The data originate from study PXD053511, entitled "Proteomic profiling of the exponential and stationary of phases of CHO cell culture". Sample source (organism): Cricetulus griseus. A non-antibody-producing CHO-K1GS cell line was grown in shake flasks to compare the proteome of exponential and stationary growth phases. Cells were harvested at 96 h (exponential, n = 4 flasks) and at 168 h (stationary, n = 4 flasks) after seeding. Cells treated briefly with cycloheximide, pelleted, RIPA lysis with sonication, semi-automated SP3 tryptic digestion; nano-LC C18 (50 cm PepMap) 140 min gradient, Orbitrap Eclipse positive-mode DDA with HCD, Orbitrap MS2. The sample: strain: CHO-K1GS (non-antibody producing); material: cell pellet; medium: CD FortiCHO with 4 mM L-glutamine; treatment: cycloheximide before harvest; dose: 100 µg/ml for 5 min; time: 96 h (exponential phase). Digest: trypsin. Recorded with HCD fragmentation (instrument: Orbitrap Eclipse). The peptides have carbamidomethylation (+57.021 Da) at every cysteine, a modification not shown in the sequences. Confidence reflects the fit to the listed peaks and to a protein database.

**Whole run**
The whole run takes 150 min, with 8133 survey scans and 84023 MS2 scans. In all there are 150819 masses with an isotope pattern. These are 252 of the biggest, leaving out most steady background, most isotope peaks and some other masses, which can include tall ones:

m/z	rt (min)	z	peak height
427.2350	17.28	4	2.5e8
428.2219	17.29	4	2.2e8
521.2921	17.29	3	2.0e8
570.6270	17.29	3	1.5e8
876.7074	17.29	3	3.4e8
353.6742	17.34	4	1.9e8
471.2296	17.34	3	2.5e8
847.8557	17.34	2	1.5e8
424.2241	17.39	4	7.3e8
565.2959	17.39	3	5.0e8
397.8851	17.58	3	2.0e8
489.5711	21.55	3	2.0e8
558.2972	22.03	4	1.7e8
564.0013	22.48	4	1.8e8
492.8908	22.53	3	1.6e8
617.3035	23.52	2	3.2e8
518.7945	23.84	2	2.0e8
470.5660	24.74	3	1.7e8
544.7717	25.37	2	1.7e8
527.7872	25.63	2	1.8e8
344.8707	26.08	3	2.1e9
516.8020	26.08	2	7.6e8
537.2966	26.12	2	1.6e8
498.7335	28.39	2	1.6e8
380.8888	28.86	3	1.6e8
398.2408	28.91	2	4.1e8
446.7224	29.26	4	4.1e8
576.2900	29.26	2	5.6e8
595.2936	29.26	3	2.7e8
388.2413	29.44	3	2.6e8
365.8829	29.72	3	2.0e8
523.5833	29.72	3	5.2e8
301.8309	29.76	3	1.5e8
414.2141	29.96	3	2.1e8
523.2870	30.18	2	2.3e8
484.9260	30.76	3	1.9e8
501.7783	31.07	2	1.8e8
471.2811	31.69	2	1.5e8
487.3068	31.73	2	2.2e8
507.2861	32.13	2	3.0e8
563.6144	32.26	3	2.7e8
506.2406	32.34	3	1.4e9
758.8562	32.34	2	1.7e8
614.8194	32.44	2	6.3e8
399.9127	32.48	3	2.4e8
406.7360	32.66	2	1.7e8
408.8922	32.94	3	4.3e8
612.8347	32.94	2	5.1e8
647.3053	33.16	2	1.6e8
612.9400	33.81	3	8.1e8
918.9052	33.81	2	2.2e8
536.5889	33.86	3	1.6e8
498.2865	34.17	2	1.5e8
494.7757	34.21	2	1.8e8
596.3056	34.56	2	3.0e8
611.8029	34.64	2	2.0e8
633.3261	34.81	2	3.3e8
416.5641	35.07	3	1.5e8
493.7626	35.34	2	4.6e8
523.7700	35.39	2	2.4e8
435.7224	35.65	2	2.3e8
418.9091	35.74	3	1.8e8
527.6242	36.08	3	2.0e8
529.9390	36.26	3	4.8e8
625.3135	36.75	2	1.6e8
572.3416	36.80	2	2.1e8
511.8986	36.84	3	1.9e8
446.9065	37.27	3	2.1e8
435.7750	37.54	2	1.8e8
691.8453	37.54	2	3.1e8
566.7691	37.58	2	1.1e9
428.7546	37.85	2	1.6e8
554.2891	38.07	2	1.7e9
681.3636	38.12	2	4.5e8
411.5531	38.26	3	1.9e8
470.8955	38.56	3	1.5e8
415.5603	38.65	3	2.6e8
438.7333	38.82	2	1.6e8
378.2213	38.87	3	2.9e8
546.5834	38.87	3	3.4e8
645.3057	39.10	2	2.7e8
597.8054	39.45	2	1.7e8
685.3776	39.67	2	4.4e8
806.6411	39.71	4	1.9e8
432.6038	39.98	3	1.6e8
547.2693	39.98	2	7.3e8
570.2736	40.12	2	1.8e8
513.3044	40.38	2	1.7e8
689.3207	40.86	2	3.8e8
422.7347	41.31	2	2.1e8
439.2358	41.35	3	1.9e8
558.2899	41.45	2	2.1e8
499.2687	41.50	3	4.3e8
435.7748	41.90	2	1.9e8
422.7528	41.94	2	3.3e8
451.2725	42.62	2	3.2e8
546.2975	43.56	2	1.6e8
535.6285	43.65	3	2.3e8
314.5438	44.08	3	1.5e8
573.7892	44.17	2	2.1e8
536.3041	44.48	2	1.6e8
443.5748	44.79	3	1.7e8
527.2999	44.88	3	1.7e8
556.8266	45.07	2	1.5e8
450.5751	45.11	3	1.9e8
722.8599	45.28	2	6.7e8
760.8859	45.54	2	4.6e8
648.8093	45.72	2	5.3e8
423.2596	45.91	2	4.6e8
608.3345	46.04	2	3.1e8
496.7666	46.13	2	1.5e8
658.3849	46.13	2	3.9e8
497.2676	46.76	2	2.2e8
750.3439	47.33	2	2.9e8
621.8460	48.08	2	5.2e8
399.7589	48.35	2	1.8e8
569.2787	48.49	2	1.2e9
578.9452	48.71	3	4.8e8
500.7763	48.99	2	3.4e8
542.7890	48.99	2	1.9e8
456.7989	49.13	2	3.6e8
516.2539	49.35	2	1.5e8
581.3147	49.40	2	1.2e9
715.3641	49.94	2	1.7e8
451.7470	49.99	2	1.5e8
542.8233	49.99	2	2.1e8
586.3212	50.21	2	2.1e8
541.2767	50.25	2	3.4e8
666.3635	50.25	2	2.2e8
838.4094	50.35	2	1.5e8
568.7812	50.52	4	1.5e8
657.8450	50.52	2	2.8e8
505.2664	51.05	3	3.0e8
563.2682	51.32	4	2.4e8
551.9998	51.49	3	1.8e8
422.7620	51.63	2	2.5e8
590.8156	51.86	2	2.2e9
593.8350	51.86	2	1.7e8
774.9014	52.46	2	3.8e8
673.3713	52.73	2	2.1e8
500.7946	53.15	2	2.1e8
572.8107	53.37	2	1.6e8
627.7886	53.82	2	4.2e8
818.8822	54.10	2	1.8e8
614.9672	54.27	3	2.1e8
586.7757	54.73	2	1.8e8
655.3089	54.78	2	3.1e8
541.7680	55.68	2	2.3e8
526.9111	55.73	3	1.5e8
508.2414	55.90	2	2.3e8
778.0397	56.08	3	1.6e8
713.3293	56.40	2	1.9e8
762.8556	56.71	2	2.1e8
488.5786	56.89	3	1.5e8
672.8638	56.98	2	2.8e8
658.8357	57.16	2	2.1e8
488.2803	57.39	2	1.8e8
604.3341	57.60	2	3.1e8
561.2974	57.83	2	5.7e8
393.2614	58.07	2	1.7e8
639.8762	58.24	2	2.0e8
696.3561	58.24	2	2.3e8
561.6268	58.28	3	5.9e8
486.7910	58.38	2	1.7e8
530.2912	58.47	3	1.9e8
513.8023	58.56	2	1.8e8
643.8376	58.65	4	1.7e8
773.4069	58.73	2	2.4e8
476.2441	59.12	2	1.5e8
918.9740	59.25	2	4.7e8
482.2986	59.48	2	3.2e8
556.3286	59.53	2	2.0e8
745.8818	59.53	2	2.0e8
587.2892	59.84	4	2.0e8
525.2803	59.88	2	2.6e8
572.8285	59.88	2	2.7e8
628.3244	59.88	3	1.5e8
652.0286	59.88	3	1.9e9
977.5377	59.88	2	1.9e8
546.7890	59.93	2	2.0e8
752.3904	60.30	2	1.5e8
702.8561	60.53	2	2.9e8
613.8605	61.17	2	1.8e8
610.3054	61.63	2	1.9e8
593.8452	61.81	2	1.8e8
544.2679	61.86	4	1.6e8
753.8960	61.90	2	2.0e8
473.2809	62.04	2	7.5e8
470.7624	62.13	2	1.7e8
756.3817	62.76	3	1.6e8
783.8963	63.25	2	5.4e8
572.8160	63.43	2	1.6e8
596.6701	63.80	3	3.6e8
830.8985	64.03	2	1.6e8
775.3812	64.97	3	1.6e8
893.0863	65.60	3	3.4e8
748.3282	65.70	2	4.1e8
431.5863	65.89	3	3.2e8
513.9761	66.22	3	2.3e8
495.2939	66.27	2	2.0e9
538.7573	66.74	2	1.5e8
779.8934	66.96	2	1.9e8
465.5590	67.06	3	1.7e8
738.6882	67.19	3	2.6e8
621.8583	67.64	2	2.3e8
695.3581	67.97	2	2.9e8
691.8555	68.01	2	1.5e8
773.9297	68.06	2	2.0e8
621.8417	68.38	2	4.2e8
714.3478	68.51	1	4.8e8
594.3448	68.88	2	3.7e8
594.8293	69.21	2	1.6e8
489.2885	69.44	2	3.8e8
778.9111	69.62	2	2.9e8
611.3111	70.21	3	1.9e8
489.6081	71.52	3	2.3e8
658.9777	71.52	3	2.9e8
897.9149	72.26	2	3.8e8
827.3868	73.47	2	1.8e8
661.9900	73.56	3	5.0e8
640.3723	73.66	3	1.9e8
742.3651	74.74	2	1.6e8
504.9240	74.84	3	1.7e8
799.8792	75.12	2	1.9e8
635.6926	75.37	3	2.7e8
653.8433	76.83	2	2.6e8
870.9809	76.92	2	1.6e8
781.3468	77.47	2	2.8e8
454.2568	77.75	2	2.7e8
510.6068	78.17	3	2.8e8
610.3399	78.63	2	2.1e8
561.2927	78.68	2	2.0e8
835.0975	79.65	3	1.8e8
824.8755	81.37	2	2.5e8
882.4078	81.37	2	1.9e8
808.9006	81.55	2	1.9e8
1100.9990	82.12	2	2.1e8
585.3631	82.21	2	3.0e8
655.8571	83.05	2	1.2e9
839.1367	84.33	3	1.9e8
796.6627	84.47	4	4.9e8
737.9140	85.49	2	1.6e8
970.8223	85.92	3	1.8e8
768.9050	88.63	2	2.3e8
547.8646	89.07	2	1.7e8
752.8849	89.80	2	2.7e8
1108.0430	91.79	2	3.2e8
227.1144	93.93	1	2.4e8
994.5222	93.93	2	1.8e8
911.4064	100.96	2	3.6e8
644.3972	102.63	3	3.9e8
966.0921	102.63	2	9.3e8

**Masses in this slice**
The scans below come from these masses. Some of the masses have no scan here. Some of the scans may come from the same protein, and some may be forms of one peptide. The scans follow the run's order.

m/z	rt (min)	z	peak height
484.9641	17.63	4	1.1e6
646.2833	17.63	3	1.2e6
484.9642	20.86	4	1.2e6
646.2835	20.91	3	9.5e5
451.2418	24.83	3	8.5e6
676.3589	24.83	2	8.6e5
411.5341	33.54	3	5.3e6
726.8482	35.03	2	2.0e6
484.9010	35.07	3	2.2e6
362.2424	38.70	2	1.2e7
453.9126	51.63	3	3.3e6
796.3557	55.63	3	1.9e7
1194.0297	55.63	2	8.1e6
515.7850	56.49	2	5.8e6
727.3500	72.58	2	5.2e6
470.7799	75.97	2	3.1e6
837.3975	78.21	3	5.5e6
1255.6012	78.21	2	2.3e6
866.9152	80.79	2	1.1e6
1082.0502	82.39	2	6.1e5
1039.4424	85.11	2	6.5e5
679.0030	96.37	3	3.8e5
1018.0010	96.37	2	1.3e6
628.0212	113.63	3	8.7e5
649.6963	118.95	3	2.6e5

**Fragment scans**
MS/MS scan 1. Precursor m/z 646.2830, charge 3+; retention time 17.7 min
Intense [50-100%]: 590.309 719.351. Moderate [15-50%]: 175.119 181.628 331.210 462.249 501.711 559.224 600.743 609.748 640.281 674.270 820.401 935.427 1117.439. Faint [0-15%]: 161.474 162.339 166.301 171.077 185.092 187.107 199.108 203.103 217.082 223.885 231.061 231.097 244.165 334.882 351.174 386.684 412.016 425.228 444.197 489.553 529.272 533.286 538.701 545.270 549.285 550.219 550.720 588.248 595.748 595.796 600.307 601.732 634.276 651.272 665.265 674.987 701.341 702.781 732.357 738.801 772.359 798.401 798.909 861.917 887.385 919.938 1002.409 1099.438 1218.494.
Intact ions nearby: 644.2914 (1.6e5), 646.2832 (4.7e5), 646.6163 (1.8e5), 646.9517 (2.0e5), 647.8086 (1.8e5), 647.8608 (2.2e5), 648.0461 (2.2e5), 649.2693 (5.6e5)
Matched peaks: y1 +R = 175.119, y3 +GV = 331.210, y4 +M = 462.249, y5 +A = 533.286, y6 +G = 590.309, y7 +E = 719.351, y8 +T = 820.401, y9 +D = 935.427, b4 = 529.272, b5 +A = 600.307, b7 +GD = 772.359, b7^2 = 386.684, b8 +D = 887.385, b8^2 = 444.197, b9 +D = 1002.409, b9^2 = 501.711, b10 +D = 1117.439, b10^2 = 559.224, b11 +T = 1218.494, b11^2 = 609.748, b12^2 +E = 674.270, b13^2 +G = 702.781, y7-H2O = 701.341, y7-H2O^2 = 351.174, b10-H2O = 1099.438, b10-H2O^2 = 550.219, b11-H2O^2 = 600.743, b12-H2O^2 = 665.265, p-H2O^3 = 640.281, int TE-CO = 203.103, int DT = 217.082, int DD = 231.061, int TE = 231.097
Top candidate: KREDAGDDDDTEGAMGVR
Confidence: 0.99
Other possibilities: none

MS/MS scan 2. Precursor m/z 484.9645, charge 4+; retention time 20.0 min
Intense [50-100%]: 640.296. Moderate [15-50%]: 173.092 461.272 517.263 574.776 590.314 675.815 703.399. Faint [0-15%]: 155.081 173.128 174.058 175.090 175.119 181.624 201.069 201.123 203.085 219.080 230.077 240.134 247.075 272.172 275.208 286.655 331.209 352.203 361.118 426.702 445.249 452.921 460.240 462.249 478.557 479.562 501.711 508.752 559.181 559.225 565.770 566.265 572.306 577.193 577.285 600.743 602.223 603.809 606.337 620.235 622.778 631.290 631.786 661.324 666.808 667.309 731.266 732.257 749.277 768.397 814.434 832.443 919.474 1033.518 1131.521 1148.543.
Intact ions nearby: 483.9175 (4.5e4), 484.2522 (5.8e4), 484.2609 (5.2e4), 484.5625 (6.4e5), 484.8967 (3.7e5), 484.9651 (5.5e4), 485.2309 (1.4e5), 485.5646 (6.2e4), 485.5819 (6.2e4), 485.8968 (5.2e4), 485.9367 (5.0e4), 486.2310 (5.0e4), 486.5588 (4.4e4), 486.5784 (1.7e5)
Same neutral mass as scan 1, in a different charge state, but 2 min later. Recurring here: scan 1's b9^2, b10^2, y1, y3, y4 and y6.
Matched peaks: y1 +R = 175.119, y3 +GV = 331.209, y4 +M = 462.249, y6 +GA = 590.314, b9^2 = 501.711, b10^2 +D = 559.225, b11-H2O^2 = 600.743
Top candidate: KREDAGDDDDTEGAMGVR
Confidence: 0.90
Other possibilities: none
Looks chimeric with: TAMDNSEIEGEKK, 3+, precursor 484.56. Ions: b2 = 173.092, y2 = 275.208, y4 = 461.272, b6 = 620.235, y6 = 703.399, b7 = 749.277, y7 = 832.443, y8 = 919.474, y9 = 1033.518, y10 = 1148.543

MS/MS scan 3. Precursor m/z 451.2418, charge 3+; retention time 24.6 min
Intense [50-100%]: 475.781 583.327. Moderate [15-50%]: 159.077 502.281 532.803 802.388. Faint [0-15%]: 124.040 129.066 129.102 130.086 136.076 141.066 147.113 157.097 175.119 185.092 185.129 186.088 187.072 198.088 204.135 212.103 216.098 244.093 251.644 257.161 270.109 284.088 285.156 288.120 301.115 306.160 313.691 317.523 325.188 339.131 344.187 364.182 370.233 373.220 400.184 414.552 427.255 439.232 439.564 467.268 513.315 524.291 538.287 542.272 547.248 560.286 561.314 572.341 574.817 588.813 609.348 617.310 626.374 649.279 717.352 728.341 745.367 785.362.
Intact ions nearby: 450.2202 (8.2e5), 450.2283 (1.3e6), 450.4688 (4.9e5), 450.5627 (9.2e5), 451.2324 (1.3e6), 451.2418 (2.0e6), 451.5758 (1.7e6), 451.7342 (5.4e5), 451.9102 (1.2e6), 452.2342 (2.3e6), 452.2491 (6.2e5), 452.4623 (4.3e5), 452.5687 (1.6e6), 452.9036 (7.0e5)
Matched peaks: y1 +R = 175.119, y3 +PT = 373.220, y5 +PR = 626.374, y5^2 = 313.691, y6^2 +I = 370.233, y7^2 +N = 427.255, y8^2 +P = 475.781, y9^2 +N = 532.803, y10^2 +T = 583.327, b2 +GE = 187.072, b3 +T = 288.120, y5-NH3 = 609.348, y8-NH3^2 = 467.268, y9-NH3^2 = 524.291, y10-NH3^2 = 574.817, b3-H2O = 270.109, a2 = 159.077, int TN-H2O = 198.088, int NP = 212.103, int TN = 216.098, int PNI = 325.188, int NPNI = 439.232
Top candidate: GETNPNIPRPTR
Confidence: 0.99
Other possibilities: none
Looks chimeric with: VGQDPVMR, 2+, precursor 451.23. Ions: b2 = 157.097, b3 = 285.156, y2 = 306.160, b4 = 400.184, y4 = 502.281, y5 = 617.310, y6 = 745.367, y7 = 802.388

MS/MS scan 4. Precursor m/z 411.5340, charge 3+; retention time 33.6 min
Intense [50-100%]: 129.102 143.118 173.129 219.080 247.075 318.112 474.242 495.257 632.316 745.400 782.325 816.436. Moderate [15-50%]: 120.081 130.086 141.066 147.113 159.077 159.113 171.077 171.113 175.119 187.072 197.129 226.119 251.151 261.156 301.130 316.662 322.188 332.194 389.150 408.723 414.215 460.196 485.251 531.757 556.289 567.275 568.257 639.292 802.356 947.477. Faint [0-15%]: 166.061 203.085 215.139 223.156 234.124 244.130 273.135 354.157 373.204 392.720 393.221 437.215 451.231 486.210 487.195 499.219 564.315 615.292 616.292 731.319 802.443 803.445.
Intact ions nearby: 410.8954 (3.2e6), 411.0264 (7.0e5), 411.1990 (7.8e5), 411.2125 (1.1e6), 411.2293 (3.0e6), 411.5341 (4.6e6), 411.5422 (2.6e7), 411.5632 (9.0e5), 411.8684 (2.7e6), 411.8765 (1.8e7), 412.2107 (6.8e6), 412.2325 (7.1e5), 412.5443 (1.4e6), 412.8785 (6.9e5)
Matched peaks: y1 +R = 175.119, y3 +FD = 437.215, y6 +GQC = 782.325, y7^2 +H = 460.196, y5-H2O^2 = 354.157, a2 = 173.129, immonium F = 120.081
Top candidate: SLLHGQCFDR
Confidence: 0.90
Other possibilities: none
Looks chimeric with: VADMALHYANK, 3+, precursor 411.54. Ions: y1 = 147.113, b2 = 171.113, y2 = 261.156, y3 = 332.194, y4 = 495.257, y5 = 632.316, y6 = 745.400, y7 = 816.436, y8 = 947.477

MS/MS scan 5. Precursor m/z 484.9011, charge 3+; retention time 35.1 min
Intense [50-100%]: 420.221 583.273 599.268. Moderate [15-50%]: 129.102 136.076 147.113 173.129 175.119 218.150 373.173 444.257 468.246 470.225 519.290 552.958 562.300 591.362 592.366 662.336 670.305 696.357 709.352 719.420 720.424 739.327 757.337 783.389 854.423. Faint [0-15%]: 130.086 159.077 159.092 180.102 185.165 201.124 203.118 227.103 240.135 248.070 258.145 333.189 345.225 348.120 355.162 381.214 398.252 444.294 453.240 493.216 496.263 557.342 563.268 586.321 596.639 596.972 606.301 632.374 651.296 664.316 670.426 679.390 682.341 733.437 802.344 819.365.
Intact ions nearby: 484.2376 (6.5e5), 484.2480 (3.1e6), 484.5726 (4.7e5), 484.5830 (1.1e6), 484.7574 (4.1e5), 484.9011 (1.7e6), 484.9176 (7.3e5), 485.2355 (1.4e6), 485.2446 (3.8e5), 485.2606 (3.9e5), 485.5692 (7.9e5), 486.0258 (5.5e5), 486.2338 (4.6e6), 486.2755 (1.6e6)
Matched peaks: y1 +K = 147.113, y2 +A = 218.150, y3 +Y = 381.214, y4 +S = 468.246, y5 +D = 583.273, y6 +I = 696.357, y7 +S = 783.389, y8 +A = 854.423, b2 +KE = 258.145, b3 +D = 373.173, b4 +P = 470.225, b5 +E = 599.268, b6 +A = 670.305, b7 +S = 757.337, y1-H2O = 129.102, y1-NH3 = 130.086, y2-NH3 = 201.124, b2-H2O = 240.135, b3-H2O = 355.162, b4-NH3^2 = 227.103, b7-H2O = 739.327, int AS = 159.077, immonium Y = 136.076
Top candidate: KEDPEASIDSYAK
Confidence: 0.99
Other possibilities: none
Looks chimeric with: SCQFVAVR, 2+, precursor 483.75. Ions: y1 = 175.119, b2 = 248.070, y3 = 345.225, y4 = 444.294, y5 = 591.362, y6 = 719.420

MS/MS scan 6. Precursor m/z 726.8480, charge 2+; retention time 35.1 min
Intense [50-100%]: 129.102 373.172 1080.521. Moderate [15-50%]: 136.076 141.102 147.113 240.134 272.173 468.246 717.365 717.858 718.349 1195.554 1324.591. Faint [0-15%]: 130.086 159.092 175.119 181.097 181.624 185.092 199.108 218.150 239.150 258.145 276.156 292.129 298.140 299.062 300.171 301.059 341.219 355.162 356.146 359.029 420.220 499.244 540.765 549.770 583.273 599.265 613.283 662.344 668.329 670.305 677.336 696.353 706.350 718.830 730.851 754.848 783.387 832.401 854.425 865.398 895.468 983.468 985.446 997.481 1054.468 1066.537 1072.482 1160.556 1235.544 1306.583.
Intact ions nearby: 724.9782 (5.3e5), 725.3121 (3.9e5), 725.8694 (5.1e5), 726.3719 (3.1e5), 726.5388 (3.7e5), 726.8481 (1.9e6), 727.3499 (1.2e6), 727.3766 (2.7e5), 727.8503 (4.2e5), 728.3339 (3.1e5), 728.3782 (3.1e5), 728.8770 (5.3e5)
The same neutral mass as scan 5, in a different charge state and at about the same time. Recurring here: scan 5's b6, y1, y2, y4, y5, y6, y7 and y8.
Matched peaks: y1 +K = 147.113, y2 +A = 218.150, y4 +SY = 468.246, y5 +D = 583.273, y6 +I = 696.353, y7 +S = 783.387, y8 +A = 854.425, y9 +E = 983.468, y10 +P = 1080.521, y10^2 = 540.765, y11 +D = 1195.554, y12 +E = 1324.591, b2 +KE = 258.145, b3 +D = 373.172, b5 +PE = 599.265, b6 +A = 670.305, b9 +SID = 985.446, b10 +S = 1072.482, b11 +Y = 1235.544, b12 +A = 1306.583, y1-H2O = 129.102, y1-NH3 = 130.086, b2-H2O = 240.134, b3-H2O = 355.162, b3-NH3 = 356.146, b10-H2O = 1054.468, int PEA = 298.140, int PEASID = 613.283, immonium Y = 136.076
Top candidate: KEDPEASIDSYAK
Confidence: 0.99
Other possibilities: none

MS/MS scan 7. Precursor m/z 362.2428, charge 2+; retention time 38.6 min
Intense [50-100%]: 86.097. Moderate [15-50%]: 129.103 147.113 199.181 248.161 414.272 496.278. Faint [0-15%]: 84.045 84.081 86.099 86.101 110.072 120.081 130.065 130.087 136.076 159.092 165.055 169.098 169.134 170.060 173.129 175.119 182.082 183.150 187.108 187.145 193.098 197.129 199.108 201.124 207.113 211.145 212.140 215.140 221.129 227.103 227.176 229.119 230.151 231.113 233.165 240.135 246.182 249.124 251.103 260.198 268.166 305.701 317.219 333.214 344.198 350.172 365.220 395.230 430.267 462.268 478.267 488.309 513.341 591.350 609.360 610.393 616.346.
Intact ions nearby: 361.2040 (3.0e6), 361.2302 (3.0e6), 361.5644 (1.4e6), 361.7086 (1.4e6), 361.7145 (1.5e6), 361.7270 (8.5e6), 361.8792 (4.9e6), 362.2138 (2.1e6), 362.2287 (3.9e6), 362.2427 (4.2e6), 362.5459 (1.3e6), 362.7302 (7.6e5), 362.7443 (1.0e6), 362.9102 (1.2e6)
Matched peaks: y1 +K = 147.113, y2 +V = 246.182, y3 +A = 317.219, y4 +P = 414.272, y5 +V = 513.341, y6 +P = 610.393, y6^2 = 305.701, b2 +LP = 211.145, y1-H2O = 129.103, y1-NH3 = 130.087, a2 = 183.150, int PA = 169.098, int PV-CO = 169.134, int PV = 197.129, int VPA = 268.166, int PVPA = 365.220, immonium K-NH3 = 84.081, immonium L/I = 86.097
Top candidate: LPVPAVK
Confidence: 0.99
Other possibilities: none

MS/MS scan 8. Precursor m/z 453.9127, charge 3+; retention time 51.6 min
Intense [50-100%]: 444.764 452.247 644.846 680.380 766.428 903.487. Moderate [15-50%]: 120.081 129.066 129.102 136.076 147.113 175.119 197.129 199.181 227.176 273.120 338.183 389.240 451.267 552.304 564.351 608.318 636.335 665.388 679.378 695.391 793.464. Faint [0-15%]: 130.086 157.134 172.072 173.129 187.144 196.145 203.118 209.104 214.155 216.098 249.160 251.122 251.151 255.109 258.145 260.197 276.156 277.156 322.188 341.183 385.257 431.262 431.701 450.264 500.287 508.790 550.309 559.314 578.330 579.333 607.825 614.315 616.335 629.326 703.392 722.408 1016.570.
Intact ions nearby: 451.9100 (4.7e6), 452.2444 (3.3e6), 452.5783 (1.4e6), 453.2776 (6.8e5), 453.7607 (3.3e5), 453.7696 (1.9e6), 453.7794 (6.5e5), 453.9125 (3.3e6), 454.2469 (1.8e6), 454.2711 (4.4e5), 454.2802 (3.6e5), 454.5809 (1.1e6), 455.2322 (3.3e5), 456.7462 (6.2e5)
Matched peaks: y1 +R = 175.119, y2 +Y = 338.183, y3 +L = 451.267, y4 +L = 564.351, y5 +M = 695.391, y6 +A = 766.428, y7 +H = 903.487, y7^2 = 452.247, y8 +I = 1016.570, y8^2 = 508.790, y9^2 +T = 559.314, y10^2 +N = 616.335, y11^2 +G = 644.846, b2 +AG = 129.066, y9-H2O^2 = 550.309, y10-NH3^2 = 607.825, y11-NH3^2 = 636.335, int GN = 172.072, int LL-CO = 199.181, int HA = 209.104, int NT = 216.098, int LL = 227.176, int LY-CO = 249.160, int IH = 251.151, int GNT-H2O = 255.109, int GNT = 273.120, int LY = 277.156, int IHA = 322.188, immonium Y = 136.076
Top candidate: AGNTIHAMLLYR
Confidence: 0.99
Other possibilities: none

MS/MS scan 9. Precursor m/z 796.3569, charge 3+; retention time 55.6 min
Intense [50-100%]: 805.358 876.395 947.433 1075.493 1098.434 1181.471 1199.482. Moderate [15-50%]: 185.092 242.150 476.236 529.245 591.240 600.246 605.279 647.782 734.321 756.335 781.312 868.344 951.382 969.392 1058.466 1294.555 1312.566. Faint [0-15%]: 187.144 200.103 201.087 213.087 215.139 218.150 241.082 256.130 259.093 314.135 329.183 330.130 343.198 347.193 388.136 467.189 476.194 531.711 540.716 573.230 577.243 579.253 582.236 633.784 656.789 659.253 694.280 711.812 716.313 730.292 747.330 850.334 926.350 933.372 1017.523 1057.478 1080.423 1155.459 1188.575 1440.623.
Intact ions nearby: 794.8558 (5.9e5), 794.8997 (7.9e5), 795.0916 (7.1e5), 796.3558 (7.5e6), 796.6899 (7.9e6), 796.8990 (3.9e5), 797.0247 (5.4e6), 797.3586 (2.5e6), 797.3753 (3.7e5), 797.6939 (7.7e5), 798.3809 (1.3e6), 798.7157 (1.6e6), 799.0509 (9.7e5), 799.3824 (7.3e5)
Matched peaks: y2 +AK = 218.150, y3 +E = 347.193, y4 +E = 476.236, y5 +E = 605.279, y6 +E = 734.321, y7 +A = 805.358, y8 +A = 876.395, y9 +A = 947.433, y10 +Q = 1075.493, y11 +L = 1188.575, b2 +(ac)-AA = 185.092, b3 +A = 256.130, b6 +GEH = 579.253, b7 +D = 694.280, b8 +S = 781.312, b9 +S = 868.344, b10 +T = 969.392, b11 +E = 1098.434, b12 +T = 1199.482, b12^2 = 600.246, b13 +L = 1312.566, b13^2 = 656.789, b14 +Q = 1440.623, b15^2 +A = 756.335, y3-H2O = 329.183, y6-H2O = 716.313, y10-H2O = 1057.478, y10-NH3 = 1058.466, y10-H2O^2 = 529.245, b9-H2O = 850.334, b10-H2O = 951.382, b10-H2O^2 = 476.194, b11-H2O = 1080.423, b11-H2O^2 = 540.716, b12-H2O = 1181.471, b12-H2O^2 = 591.240, b13-H2O = 1294.555, b13-H2O^2 = 647.782, b14-H2O^2 = 711.812, b15-H2O^2 = 747.330, int TL-CO = 187.144, int QA = 200.103, int AE = 201.087, int TL = 215.139, int EE-H2O = 241.082, int LQ = 242.150, int EE = 259.093, int AEE = 330.130, int TLQ = 343.198, int EEE = 388.136
Top candidate: (ac)-AAAGEHDSSTETLQAAAEEEEAK
Confidence: 0.99
Other possibilities: none

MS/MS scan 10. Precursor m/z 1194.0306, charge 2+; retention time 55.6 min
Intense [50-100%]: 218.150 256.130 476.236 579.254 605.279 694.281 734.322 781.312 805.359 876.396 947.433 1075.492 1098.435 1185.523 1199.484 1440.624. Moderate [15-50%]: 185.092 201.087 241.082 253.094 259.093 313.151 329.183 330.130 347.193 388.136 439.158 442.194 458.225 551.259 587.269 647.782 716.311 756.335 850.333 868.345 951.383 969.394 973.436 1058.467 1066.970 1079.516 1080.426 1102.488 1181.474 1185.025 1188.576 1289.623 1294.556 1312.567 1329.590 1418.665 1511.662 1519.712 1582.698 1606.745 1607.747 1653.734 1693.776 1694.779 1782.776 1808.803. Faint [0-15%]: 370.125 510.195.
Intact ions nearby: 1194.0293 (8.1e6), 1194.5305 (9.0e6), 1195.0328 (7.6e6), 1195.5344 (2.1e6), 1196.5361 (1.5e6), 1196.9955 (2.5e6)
The same neutral mass as scan 9, at another charge and at about the same time. Shared peaks include that scan's y4, y5, y6, y7, y8, y9, y10 and y11.
Matched peaks: y2 +AK = 218.150, y3 +E = 347.193, y4 +E = 476.236, y5 +E = 605.279, y6 +E = 734.322, y7 +A = 805.359, y8 +A = 876.396, y9 +A = 947.433, y10 +Q = 1075.492, y11 +L = 1188.576, y12 +T = 1289.623, y13 +E = 1418.665, y14 +T = 1519.712, y15 +S = 1606.745, y16 +S = 1693.776, y17 +D = 1808.803, y18^2 +H = 973.436, b2 +(ac)-AA = 185.092, b3 +A = 256.130, b4 +G = 313.151, b5 +E = 442.194, b6 +H = 579.254, b7 +D = 694.281, b8 +S = 781.312, b9 +S = 868.345, b10 +T = 969.394, b11 +E = 1098.435, b12 +T = 1199.484, b13 +L = 1312.567, b14 +Q = 1440.624, b15 +A = 1511.662, b15^2 = 756.335, b16 +A = 1582.698, b17 +A = 1653.734, b18 +E = 1782.776, y3-H2O = 329.183, y4-H2O = 458.225, y5-H2O = 587.269, y6-H2O = 716.311, y10-NH3 = 1058.467, b9-H2O = 850.333, b10-H2O = 951.383, b11-H2O = 1080.426, b12-H2O = 1181.474, b13-H2O = 1294.556, b13-H2O^2 = 647.782, a6 = 551.259, p-H2O^2 = 1185.025, p-NH3^2 = 1185.523, int AE = 201.087, int EE-H2O = 241.082, int HD = 253.094, int EE = 259.093, int AEE = 330.130, int EEE-H2O = 370.125, int EEE = 388.136, int GEHD = 439.158, y15 13C = 1607.747, y16 13C = 1694.779
Top candidate: (ac)-AAAGEHDSSTETLQAAAEEEEAK
Confidence: 0.99
Other possibilities: none

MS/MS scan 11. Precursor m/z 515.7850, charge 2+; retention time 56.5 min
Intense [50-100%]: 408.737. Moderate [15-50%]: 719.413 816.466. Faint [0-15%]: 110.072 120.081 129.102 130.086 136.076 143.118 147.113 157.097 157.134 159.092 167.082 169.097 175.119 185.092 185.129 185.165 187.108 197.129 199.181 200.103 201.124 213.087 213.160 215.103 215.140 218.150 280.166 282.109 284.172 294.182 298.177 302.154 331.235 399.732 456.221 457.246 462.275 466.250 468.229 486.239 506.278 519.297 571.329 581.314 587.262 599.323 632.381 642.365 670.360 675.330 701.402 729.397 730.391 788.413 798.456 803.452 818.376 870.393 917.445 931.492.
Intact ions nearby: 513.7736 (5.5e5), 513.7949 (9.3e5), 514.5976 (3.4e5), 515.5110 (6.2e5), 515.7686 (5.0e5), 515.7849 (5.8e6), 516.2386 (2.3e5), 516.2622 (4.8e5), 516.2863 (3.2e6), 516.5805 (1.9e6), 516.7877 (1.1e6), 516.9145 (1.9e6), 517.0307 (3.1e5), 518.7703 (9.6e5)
Matched peaks: y1 +K = 147.113, y2 +A = 218.150, y3 +I = 331.235, y4 +M = 462.275, y5 +G = 519.297, y6 +L = 632.381, y7 +S = 719.413, y8 +P = 816.466, y8^2 = 408.737, y9 +D = 931.492, y9^2 = 466.250, b2 +VD = 215.103, y1-H2O = 129.102, y1-NH3 = 130.086, y2-NH3 = 201.124, y7-H2O = 701.402, y8-H2O = 798.456, y8-H2O^2 = 399.732, y9-H2O^2 = 457.246, a2 = 187.108, int PS-CO = 157.097, int IA-CO = 157.134, int PS-H2O = 167.082, int PS = 185.092, int IA = 185.129, int DP = 213.087, int PSL-H2O = 280.166, int PSL = 298.177, int LGM = 302.154, int PSLGM = 486.239, int PSLGMI = 599.323
Top candidate: VDPSLGMIAK
Confidence: 0.99
Other possibilities: none

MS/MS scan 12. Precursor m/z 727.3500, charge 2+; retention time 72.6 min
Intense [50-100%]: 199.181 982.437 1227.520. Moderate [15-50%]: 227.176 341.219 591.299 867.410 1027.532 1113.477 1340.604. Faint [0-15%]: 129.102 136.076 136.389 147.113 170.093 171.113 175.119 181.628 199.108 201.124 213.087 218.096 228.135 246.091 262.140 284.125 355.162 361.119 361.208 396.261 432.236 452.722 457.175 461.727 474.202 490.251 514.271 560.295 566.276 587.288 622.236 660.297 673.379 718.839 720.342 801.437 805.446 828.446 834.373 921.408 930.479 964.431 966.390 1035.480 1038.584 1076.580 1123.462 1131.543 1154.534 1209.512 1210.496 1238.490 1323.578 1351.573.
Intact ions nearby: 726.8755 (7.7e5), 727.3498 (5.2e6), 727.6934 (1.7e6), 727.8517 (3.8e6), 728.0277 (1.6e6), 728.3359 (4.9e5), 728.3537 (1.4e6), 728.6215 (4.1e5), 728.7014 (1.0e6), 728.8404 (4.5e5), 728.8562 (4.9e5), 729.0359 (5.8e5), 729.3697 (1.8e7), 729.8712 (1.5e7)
Matched peaks: y1 +K = 147.113, y2 +D = 262.140, y3 +V = 361.208, y4 +E = 490.251, y5 +T = 591.299, y6 +E = 720.342, y7 +F = 867.410, y8 +D = 982.437, y9 +M = 1113.477, y10 +N = 1227.520, y11 +L = 1340.604, b2 +IL = 227.176, b3 +N = 341.219, b5 +MD = 587.288, y1-H2O = 129.102, y10-H2O = 1209.512, y10-NH3 = 1210.496, y11-NH3 = 1323.578, a2 = 199.181, p-NH3^2 = 718.839, int NM-CO = 218.096, int LN = 228.135, int NM = 246.091, int NMD = 361.119, int LNMD = 474.202
Top candidate: ILNMDFETEVDK
Confidence: 0.99
Other possibilities: none

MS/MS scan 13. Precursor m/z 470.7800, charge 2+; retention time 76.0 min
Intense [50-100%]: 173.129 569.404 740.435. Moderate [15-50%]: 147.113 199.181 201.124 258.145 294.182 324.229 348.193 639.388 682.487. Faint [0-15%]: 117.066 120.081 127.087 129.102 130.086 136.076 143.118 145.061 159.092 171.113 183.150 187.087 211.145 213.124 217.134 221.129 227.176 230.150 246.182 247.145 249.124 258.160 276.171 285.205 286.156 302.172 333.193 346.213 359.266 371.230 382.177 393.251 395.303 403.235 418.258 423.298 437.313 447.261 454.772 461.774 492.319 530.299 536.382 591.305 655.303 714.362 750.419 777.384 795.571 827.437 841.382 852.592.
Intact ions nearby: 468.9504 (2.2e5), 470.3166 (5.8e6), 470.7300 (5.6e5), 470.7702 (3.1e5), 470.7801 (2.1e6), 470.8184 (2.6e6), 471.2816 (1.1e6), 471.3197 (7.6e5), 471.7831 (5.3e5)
Matched peaks: y1 +K = 147.113, y2 +F = 294.182, y3 +V = 393.251, y4 +V = 492.319, y5 +F = 639.388, y6 +T = 740.435, b2 +SL = 201.124, b3 +T = 302.172, y1-H2O = 129.102, y1-NH3 = 130.086, y2-H2O = 276.171, y7-H2O^2 = 418.258, b5-H2O = 530.299, a2 = 173.129, p-H2O^2 = 461.774, int FVV = 346.213, int TFV = 348.193, int TFVV = 447.261, immonium F = 120.081
Top candidate: SLTFVVFK
Confidence: 0.99
Other possibilities: none

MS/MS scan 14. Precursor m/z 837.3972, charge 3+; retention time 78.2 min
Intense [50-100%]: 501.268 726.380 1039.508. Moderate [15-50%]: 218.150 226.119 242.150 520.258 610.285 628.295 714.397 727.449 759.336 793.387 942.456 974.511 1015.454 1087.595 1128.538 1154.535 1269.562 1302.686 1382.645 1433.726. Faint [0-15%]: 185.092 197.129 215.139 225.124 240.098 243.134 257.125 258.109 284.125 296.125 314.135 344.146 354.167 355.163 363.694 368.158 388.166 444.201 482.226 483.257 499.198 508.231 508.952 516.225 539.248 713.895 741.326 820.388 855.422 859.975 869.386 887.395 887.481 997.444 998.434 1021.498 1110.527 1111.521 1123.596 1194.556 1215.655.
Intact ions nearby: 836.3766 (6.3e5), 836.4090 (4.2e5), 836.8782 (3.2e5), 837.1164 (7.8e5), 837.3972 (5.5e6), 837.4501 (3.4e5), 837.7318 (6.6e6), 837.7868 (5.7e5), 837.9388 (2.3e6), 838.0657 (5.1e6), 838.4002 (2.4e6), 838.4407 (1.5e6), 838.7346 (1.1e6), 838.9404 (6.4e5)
Matched peaks: y2 +AK = 218.150, y5 +PGE = 501.268, y7 +PQ = 726.380, y7^2 = 363.694, y8 +E = 855.422, y9 +S = 942.456, y10 +P = 1039.508, y10^2 = 520.258, y11 +D = 1154.535, y12 +D = 1269.562, y13 +L = 1382.645, b2 +EL = 243.134, b5 +EQQ = 628.295, b6 +M = 759.336, b7 +Q = 887.395, b8 +Q = 1015.454, b9 +I = 1128.538, y5-H2O = 483.257, y10-H2O = 1021.498, b2-H2O = 225.124, b3-H2O = 354.167, b4-H2O = 482.226, b5-H2O = 610.285, b6-H2O = 741.326, b7-H2O = 869.386, b8-H2O = 997.444, b8-NH3 = 998.434, b9-H2O = 1110.527, b9-NH3 = 1111.521, a2 = 215.139, int PS = 185.092, int PQ = 226.119, int EQ-H2O = 240.098, int QQ = 257.125, int EQ = 258.109, int PGE = 284.125, int PSE-H2O = 296.125, int PSE = 314.135, int LDD = 344.146, int EPQ = 355.163, int QQM = 388.166, int QQMQ = 516.225, int PSEPQ = 539.248
Top candidate: ELEQQMQQILDDPSEPQPGEAK
Confidence: 0.99
Other possibilities: none
Looks chimeric with: LQMSQLSCPITALGR, 2+, precursor 837.94. Ions: b2 = 242.150, y7 = 727.449, y8 = 887.481, y9 = 974.511, y10 = 1087.595, y11 = 1215.655, y12 = 1302.686, y13 = 1433.726

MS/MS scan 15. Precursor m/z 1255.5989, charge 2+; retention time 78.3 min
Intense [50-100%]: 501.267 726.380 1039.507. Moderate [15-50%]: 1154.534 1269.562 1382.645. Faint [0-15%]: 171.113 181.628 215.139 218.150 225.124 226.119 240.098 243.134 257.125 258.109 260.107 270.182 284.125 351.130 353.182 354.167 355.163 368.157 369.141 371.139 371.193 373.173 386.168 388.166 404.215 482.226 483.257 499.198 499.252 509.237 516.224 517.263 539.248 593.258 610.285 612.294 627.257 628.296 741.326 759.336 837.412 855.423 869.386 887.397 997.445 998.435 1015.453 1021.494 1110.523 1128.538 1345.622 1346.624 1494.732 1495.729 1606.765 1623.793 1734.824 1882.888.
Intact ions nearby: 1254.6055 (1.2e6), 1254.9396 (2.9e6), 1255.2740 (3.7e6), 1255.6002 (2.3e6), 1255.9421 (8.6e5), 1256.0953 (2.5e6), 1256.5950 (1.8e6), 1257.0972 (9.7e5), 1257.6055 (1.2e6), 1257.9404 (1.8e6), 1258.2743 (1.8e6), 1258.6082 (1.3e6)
Same neutral mass as scan 14, at another charge and at about the same time. Recurring here: scan 14's y2, y5, y7, y8, y10, y11, y12 and y13.
Matched peaks: y2 +AK = 218.150, y4 +GE = 404.215, y5 +P = 501.267, y7 +PQ = 726.380, y8 +E = 855.423, y10 +PS = 1039.507, y11 +D = 1154.534, y12 +D = 1269.562, y13 +L = 1382.645, y14 +I = 1495.729, y15 +Q = 1623.793, y17 +MQ = 1882.888, b2 +EL = 243.134, b5 +EQQ = 628.296, b6 +M = 759.336, b7 +Q = 887.397, b8 +Q = 1015.453, b9 +I = 1128.538, y5-H2O = 483.257, y6-NH3 = 612.294, y8-H2O = 837.412, y10-H2O = 1021.494, y15-NH3 = 1606.765, y16-NH3 = 1734.824, b2-H2O = 225.124, b3-H2O = 354.167, b4-H2O = 482.226, b5-H2O = 610.285, b6-H2O = 741.326, b7-H2O = 869.386, b8-H2O = 997.445, b8-NH3 = 998.435, b9-H2O = 1110.523, a2 = 215.139, int PQ = 226.119, int EQ-H2O = 240.098, int QQ = 257.125, int EQ = 258.109, int QM = 260.107, int PGE = 284.125, int LEQ-H2O = 353.182, int EPQ = 355.163, int EQQ-H2O = 368.157, int LEQ = 371.193, int EQQ = 386.168, int QQM = 388.166, int LEQQ = 499.252, int PQPGE = 509.237, int QQMQ = 516.224, int PSEPQ = 539.248
Top candidate: ELEQQMQQILDDPSEPQPGEAK
Confidence: 0.98
Other possibilities: none

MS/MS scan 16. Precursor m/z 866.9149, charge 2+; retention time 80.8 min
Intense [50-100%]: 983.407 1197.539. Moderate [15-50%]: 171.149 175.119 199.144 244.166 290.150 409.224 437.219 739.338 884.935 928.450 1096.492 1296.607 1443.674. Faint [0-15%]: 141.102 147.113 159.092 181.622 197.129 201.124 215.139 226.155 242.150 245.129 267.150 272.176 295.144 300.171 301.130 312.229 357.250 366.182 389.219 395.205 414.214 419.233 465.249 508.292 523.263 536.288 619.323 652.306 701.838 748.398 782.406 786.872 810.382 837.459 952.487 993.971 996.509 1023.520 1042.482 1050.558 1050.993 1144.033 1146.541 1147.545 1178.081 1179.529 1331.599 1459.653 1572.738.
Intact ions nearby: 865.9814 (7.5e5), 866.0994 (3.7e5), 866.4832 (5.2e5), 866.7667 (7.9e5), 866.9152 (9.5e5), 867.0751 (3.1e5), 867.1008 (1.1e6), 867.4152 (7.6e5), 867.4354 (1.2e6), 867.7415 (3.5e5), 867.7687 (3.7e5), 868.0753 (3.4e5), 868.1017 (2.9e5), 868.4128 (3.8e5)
Matched peaks: y1 +R = 175.119, y3 +GY = 395.205, y4 +Q = 523.263, y5 +E = 652.306, y6 +S = 739.338, y8 +DE = 983.407, y9 +L = 1096.492, y10 +T = 1197.539, y11 +V = 1296.607, y12 +F = 1443.674, b3 +AAF = 290.150, b4 +F = 437.219, b5 +V = 536.288, y10-H2O = 1179.529, y13-H2O = 1572.738, y13-H2O^2 = 786.872, b6-H2O = 619.323, a4 = 409.224, a5 = 508.292, int TL-H2O = 197.129, int VT = 201.124, int TL = 215.139, int FF-CO = 267.150, int FF = 295.144, int AFF = 366.182, int AFFV = 465.249
Top candidate: AAFFVTLDESEQGYR
Confidence: 0.99
Other possibilities: none
Looks chimeric with: VVIWNMSPVLQEDDEKDENIPK, 3+, precursor 866.77. Ions: y1 = 147.113, b2 = 199.144, y2 = 244.166, b3 = 312.229, y3 = 357.250, y11 = 1331.599, y12 = 1459.653

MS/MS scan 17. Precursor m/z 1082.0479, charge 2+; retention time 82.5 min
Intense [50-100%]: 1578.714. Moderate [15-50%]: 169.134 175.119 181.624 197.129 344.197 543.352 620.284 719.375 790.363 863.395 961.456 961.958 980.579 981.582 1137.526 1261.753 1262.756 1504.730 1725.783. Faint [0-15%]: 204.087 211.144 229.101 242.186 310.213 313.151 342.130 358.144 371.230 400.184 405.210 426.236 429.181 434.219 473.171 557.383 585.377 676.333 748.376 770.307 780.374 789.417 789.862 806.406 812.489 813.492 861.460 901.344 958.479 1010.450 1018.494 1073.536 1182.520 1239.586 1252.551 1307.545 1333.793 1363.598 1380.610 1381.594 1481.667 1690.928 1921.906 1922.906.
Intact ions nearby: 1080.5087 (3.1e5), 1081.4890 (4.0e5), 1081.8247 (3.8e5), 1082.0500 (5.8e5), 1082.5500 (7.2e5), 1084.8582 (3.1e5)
Matched peaks: y1 +R = 175.119, y3 +TE = 405.210, y6 +MML = 780.374, y9 +EEV = 1137.526, y10 +D = 1252.551, y11 +Q = 1380.610, y12 +T = 1481.667, y13 +P = 1578.714, y13^2 = 789.862, y14 +F = 1725.783, y14^2 = 863.395, y16 +PV = 1921.906, y16^2 = 961.456, b2 +KL = 242.186, b5 +PVF = 585.377, y11-NH3 = 1363.598, a5 = 557.383, p-NH3^2 = 1073.536, int LPV = 310.213, int PVF = 344.197, y13^2 13C = 790.363, y16^2 13C = 961.958, y16 13C = 1922.906
Top candidate: KLPVFPTQDEEVMMLTER
Confidence: 0.99
Other possibilities: none

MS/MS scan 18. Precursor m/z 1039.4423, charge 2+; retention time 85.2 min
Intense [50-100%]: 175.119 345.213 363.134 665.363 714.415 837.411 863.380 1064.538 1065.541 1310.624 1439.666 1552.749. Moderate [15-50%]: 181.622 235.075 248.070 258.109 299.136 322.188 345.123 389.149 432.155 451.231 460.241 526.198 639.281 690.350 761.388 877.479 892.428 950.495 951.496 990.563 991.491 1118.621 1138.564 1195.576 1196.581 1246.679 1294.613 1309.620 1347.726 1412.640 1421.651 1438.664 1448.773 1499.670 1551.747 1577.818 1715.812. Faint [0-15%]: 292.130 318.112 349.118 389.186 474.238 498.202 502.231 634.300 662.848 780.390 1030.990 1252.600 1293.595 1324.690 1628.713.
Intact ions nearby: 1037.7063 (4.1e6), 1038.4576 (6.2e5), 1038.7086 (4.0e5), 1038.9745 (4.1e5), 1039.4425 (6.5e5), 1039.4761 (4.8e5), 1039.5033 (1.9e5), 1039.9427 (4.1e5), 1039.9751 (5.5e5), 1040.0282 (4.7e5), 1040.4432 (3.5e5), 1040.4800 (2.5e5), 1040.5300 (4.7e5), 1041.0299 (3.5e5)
Matched peaks: y3 +PTK = 345.213, y4 +D = 460.241, y6 +MV = 690.350, y7 +A = 761.388, y8 +M = 892.428, y9 +V = 991.491, y10 +F = 1138.564, y11 +N = 1252.600, y12 +C = 1412.640, y13 +S = 1499.670, y14 +E = 1628.713, b2 +SC = 248.070, b3 +T = 349.118, b4-H2O = 432.155
Top candidate: SCTTESCNFVMAMVDPTK
Confidence: 0.99
Other possibilities: none
Looks chimeric with: M(ox)SQYLENMNIGDTIEFR, 2+, precursor 1038.98. Ions: y1 = 175.119, b2 = 235.075, y2 = 322.188, b3 = 363.134, y3 = 451.231, b4 = 526.198, b5 = 639.281, y5 = 665.363, y6 = 780.390, y7 = 837.411, y8 = 950.495, y9 = 1064.538, y10 = 1195.576, y11 = 1309.620, y12 = 1438.664, y13 = 1551.747

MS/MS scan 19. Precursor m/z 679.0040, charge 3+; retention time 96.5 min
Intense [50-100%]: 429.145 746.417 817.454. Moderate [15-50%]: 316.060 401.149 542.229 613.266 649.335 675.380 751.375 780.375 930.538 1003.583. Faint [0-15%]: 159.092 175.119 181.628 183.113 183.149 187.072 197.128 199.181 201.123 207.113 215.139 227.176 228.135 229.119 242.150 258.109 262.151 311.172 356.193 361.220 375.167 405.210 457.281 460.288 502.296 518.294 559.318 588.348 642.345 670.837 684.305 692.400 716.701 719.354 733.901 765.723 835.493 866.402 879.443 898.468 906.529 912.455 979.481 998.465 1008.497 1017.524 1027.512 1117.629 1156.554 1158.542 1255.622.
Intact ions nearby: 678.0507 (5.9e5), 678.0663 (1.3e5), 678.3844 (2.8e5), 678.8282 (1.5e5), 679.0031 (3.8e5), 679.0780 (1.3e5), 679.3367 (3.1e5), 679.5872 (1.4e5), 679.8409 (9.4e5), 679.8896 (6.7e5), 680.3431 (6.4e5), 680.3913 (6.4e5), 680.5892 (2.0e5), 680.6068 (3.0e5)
Against scan 17, the neutral mass is about 128.09 Da lighter. Recurring here: that scan's y1, y3 and y6. Moved by the same mass: that scan's b5 to 457.281 (b4 here).
Matched peaks: y1 +R = 175.119, y3 +TE = 405.210, y4 +L = 518.294, y5 +M = 649.335, y6 +M = 780.375, y7 +V = 879.443, b4 = 457.281, b8 = 898.468, b9 +E = 1027.512, b10 +E = 1156.554, b11 +V = 1255.622, a2 = 183.149
Top candidate: LPVFPTQDEEVMMLTER
Confidence: 0.99
Other possibilities: none
Looks chimeric with: GALNPADITVLFK, 2+, precursor 679.89. Ions: b3 = 242.150, b4 = 356.193, y7 = 835.493, y8 = 906.529, y9 = 1003.583, y10 = 1117.629

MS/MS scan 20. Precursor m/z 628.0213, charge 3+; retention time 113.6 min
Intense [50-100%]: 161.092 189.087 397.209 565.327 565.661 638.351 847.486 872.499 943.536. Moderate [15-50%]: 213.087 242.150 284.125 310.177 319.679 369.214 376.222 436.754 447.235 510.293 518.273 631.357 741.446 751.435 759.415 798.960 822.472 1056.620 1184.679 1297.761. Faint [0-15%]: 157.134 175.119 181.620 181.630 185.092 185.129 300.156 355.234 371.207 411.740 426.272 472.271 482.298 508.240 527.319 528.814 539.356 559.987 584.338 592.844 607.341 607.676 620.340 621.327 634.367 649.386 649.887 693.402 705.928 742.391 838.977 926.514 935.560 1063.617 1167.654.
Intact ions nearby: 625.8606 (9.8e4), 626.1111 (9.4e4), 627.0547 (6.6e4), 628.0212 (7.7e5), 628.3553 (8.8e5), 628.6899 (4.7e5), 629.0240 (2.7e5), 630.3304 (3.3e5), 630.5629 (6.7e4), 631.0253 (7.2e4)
Matched peaks: y2 +YK = 310.177, y3 +H = 447.235, y4 +A = 518.273, y5 +L = 631.357, y6 +Q = 759.415, y7 +L = 872.499, y7^2 = 436.754, y8 +A = 943.536, y8^2 = 472.271, y9 +L = 1056.620, y9^2 = 528.814, y10 +Q = 1184.679, y10^2 = 592.844, y11 +I = 1297.761, y11^2 = 649.386, y12^2 +L = 705.928, y13^2 +A = 741.446, y14^2 +D = 798.960, y15^2 +P = 847.486, y15^3 = 565.327, b2 +TS = 189.087, y6-NH3 = 742.391, y8-NH3 = 926.514, y10-NH3 = 1167.654, y15-NH3^2 = 838.977, a2 = 161.092, int AL-CO = 157.134, int SP = 185.092, int AL = 185.129, int PD = 213.087, int IQ = 242.150, int PDA = 284.125, int DAL = 300.156, int LIQ = 355.234, int PDAL = 397.209, int ALIQ = 426.272, int PDALI = 510.293, int PDALIQ = 638.351, y15^3 13C = 565.661, y11^2 13C = 649.887
Top candidate: TSPDALIQLALQLAHYK
Confidence: 0.99
Other possibilities: none

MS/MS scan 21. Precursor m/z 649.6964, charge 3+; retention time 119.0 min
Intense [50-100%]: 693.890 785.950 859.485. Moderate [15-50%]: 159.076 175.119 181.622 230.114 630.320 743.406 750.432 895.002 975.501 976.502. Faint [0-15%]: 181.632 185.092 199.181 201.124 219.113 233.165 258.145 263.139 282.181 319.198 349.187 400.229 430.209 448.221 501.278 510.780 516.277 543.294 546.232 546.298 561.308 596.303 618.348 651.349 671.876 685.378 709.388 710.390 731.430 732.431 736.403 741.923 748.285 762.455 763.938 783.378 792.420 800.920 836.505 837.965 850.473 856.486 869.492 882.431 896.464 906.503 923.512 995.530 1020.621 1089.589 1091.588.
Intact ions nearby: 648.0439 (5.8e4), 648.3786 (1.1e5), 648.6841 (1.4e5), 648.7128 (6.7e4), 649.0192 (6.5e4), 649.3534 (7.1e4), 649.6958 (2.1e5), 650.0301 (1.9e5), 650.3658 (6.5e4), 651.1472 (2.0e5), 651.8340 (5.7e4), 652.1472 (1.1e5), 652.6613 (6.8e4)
Matched peaks: no ion series assigned
Top candidate: unidentified

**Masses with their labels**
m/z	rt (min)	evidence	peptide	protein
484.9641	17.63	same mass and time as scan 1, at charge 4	KREDAGDDDDTEGAMGVR	Ddx47
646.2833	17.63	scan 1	KREDAGDDDDTEGAMGVR	Ddx47
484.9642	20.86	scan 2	KREDAGDDDDTEGAMGVR	Ddx47
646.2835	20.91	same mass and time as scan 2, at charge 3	KREDAGDDDDTEGAMGVR	Ddx47
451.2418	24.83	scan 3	GETNPNIPRPTR	Cpt1a
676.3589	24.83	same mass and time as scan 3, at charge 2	GETNPNIPRPTR	Cpt1a
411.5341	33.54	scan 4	SLLHGQCFDR	Cpt1a
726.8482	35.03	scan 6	KEDPEASIDSYAK	Cpt1a
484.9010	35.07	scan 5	KEDPEASIDSYAK	Cpt1a
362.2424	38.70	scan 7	LPVPAVK	Cpt1a
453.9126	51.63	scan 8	AGNTIHAMLLYR	Cpt1a
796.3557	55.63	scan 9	(ac)-AAAGEHDSSTETLQAAAEEEEAK	Ddx47
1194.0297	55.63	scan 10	(ac)-AAAGEHDSSTETLQAAAEEEEAK	Ddx47
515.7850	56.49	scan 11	VDPSLGMIAK	Cpt1a
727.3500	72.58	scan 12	ILNMDFETEVDK	Ddx47
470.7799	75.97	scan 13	SLTFVVFK	Cpt1a
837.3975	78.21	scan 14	ELEQQMQQILDDPSEPQPGEAK	Cpt1a
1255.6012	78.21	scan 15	ELEQQMQQILDDPSEPQPGEAK	Cpt1a
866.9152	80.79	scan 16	AAFFVTLDESEQGYR	Cpt1a
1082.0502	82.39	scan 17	KLPVFPTQDEEVMMLTER	Ddx47
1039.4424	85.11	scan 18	SCTTESCNFVMAMVDPTK	Cpt1a
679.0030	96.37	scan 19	LPVFPTQDEEVMMLTER	Ddx47
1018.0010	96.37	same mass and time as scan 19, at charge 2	LPVFPTQDEEVMMLTER	Ddx47
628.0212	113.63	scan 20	TSPDALIQLALQLAHYK	Cpt1a
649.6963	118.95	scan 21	unknown	-

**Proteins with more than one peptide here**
- Scans 1, 2, 9, 10, 12, 17 and 19: 5 peptides of Probable ATP-dependent RNA helicase DDX47 (Ddx47, A0A8C2MCS3). These scans cover residues 2-24, 179-190, 385-402 and 424-441 of its 455 residues.
- Scans 3, 4, 5, 6, 7, 8, 11, 13, 14, 15, 16, 18 and 20: 11 peptides of Carnitine O-palmitoyltransferase 1, liver isoform (Cpt1a, A0A8C2QKQ4). These scans cover residues 77-86, 174-180, 272-283, 358-379, 414-451, 456-463, 506-517, 564-580 and 607-624 of its 773 residues.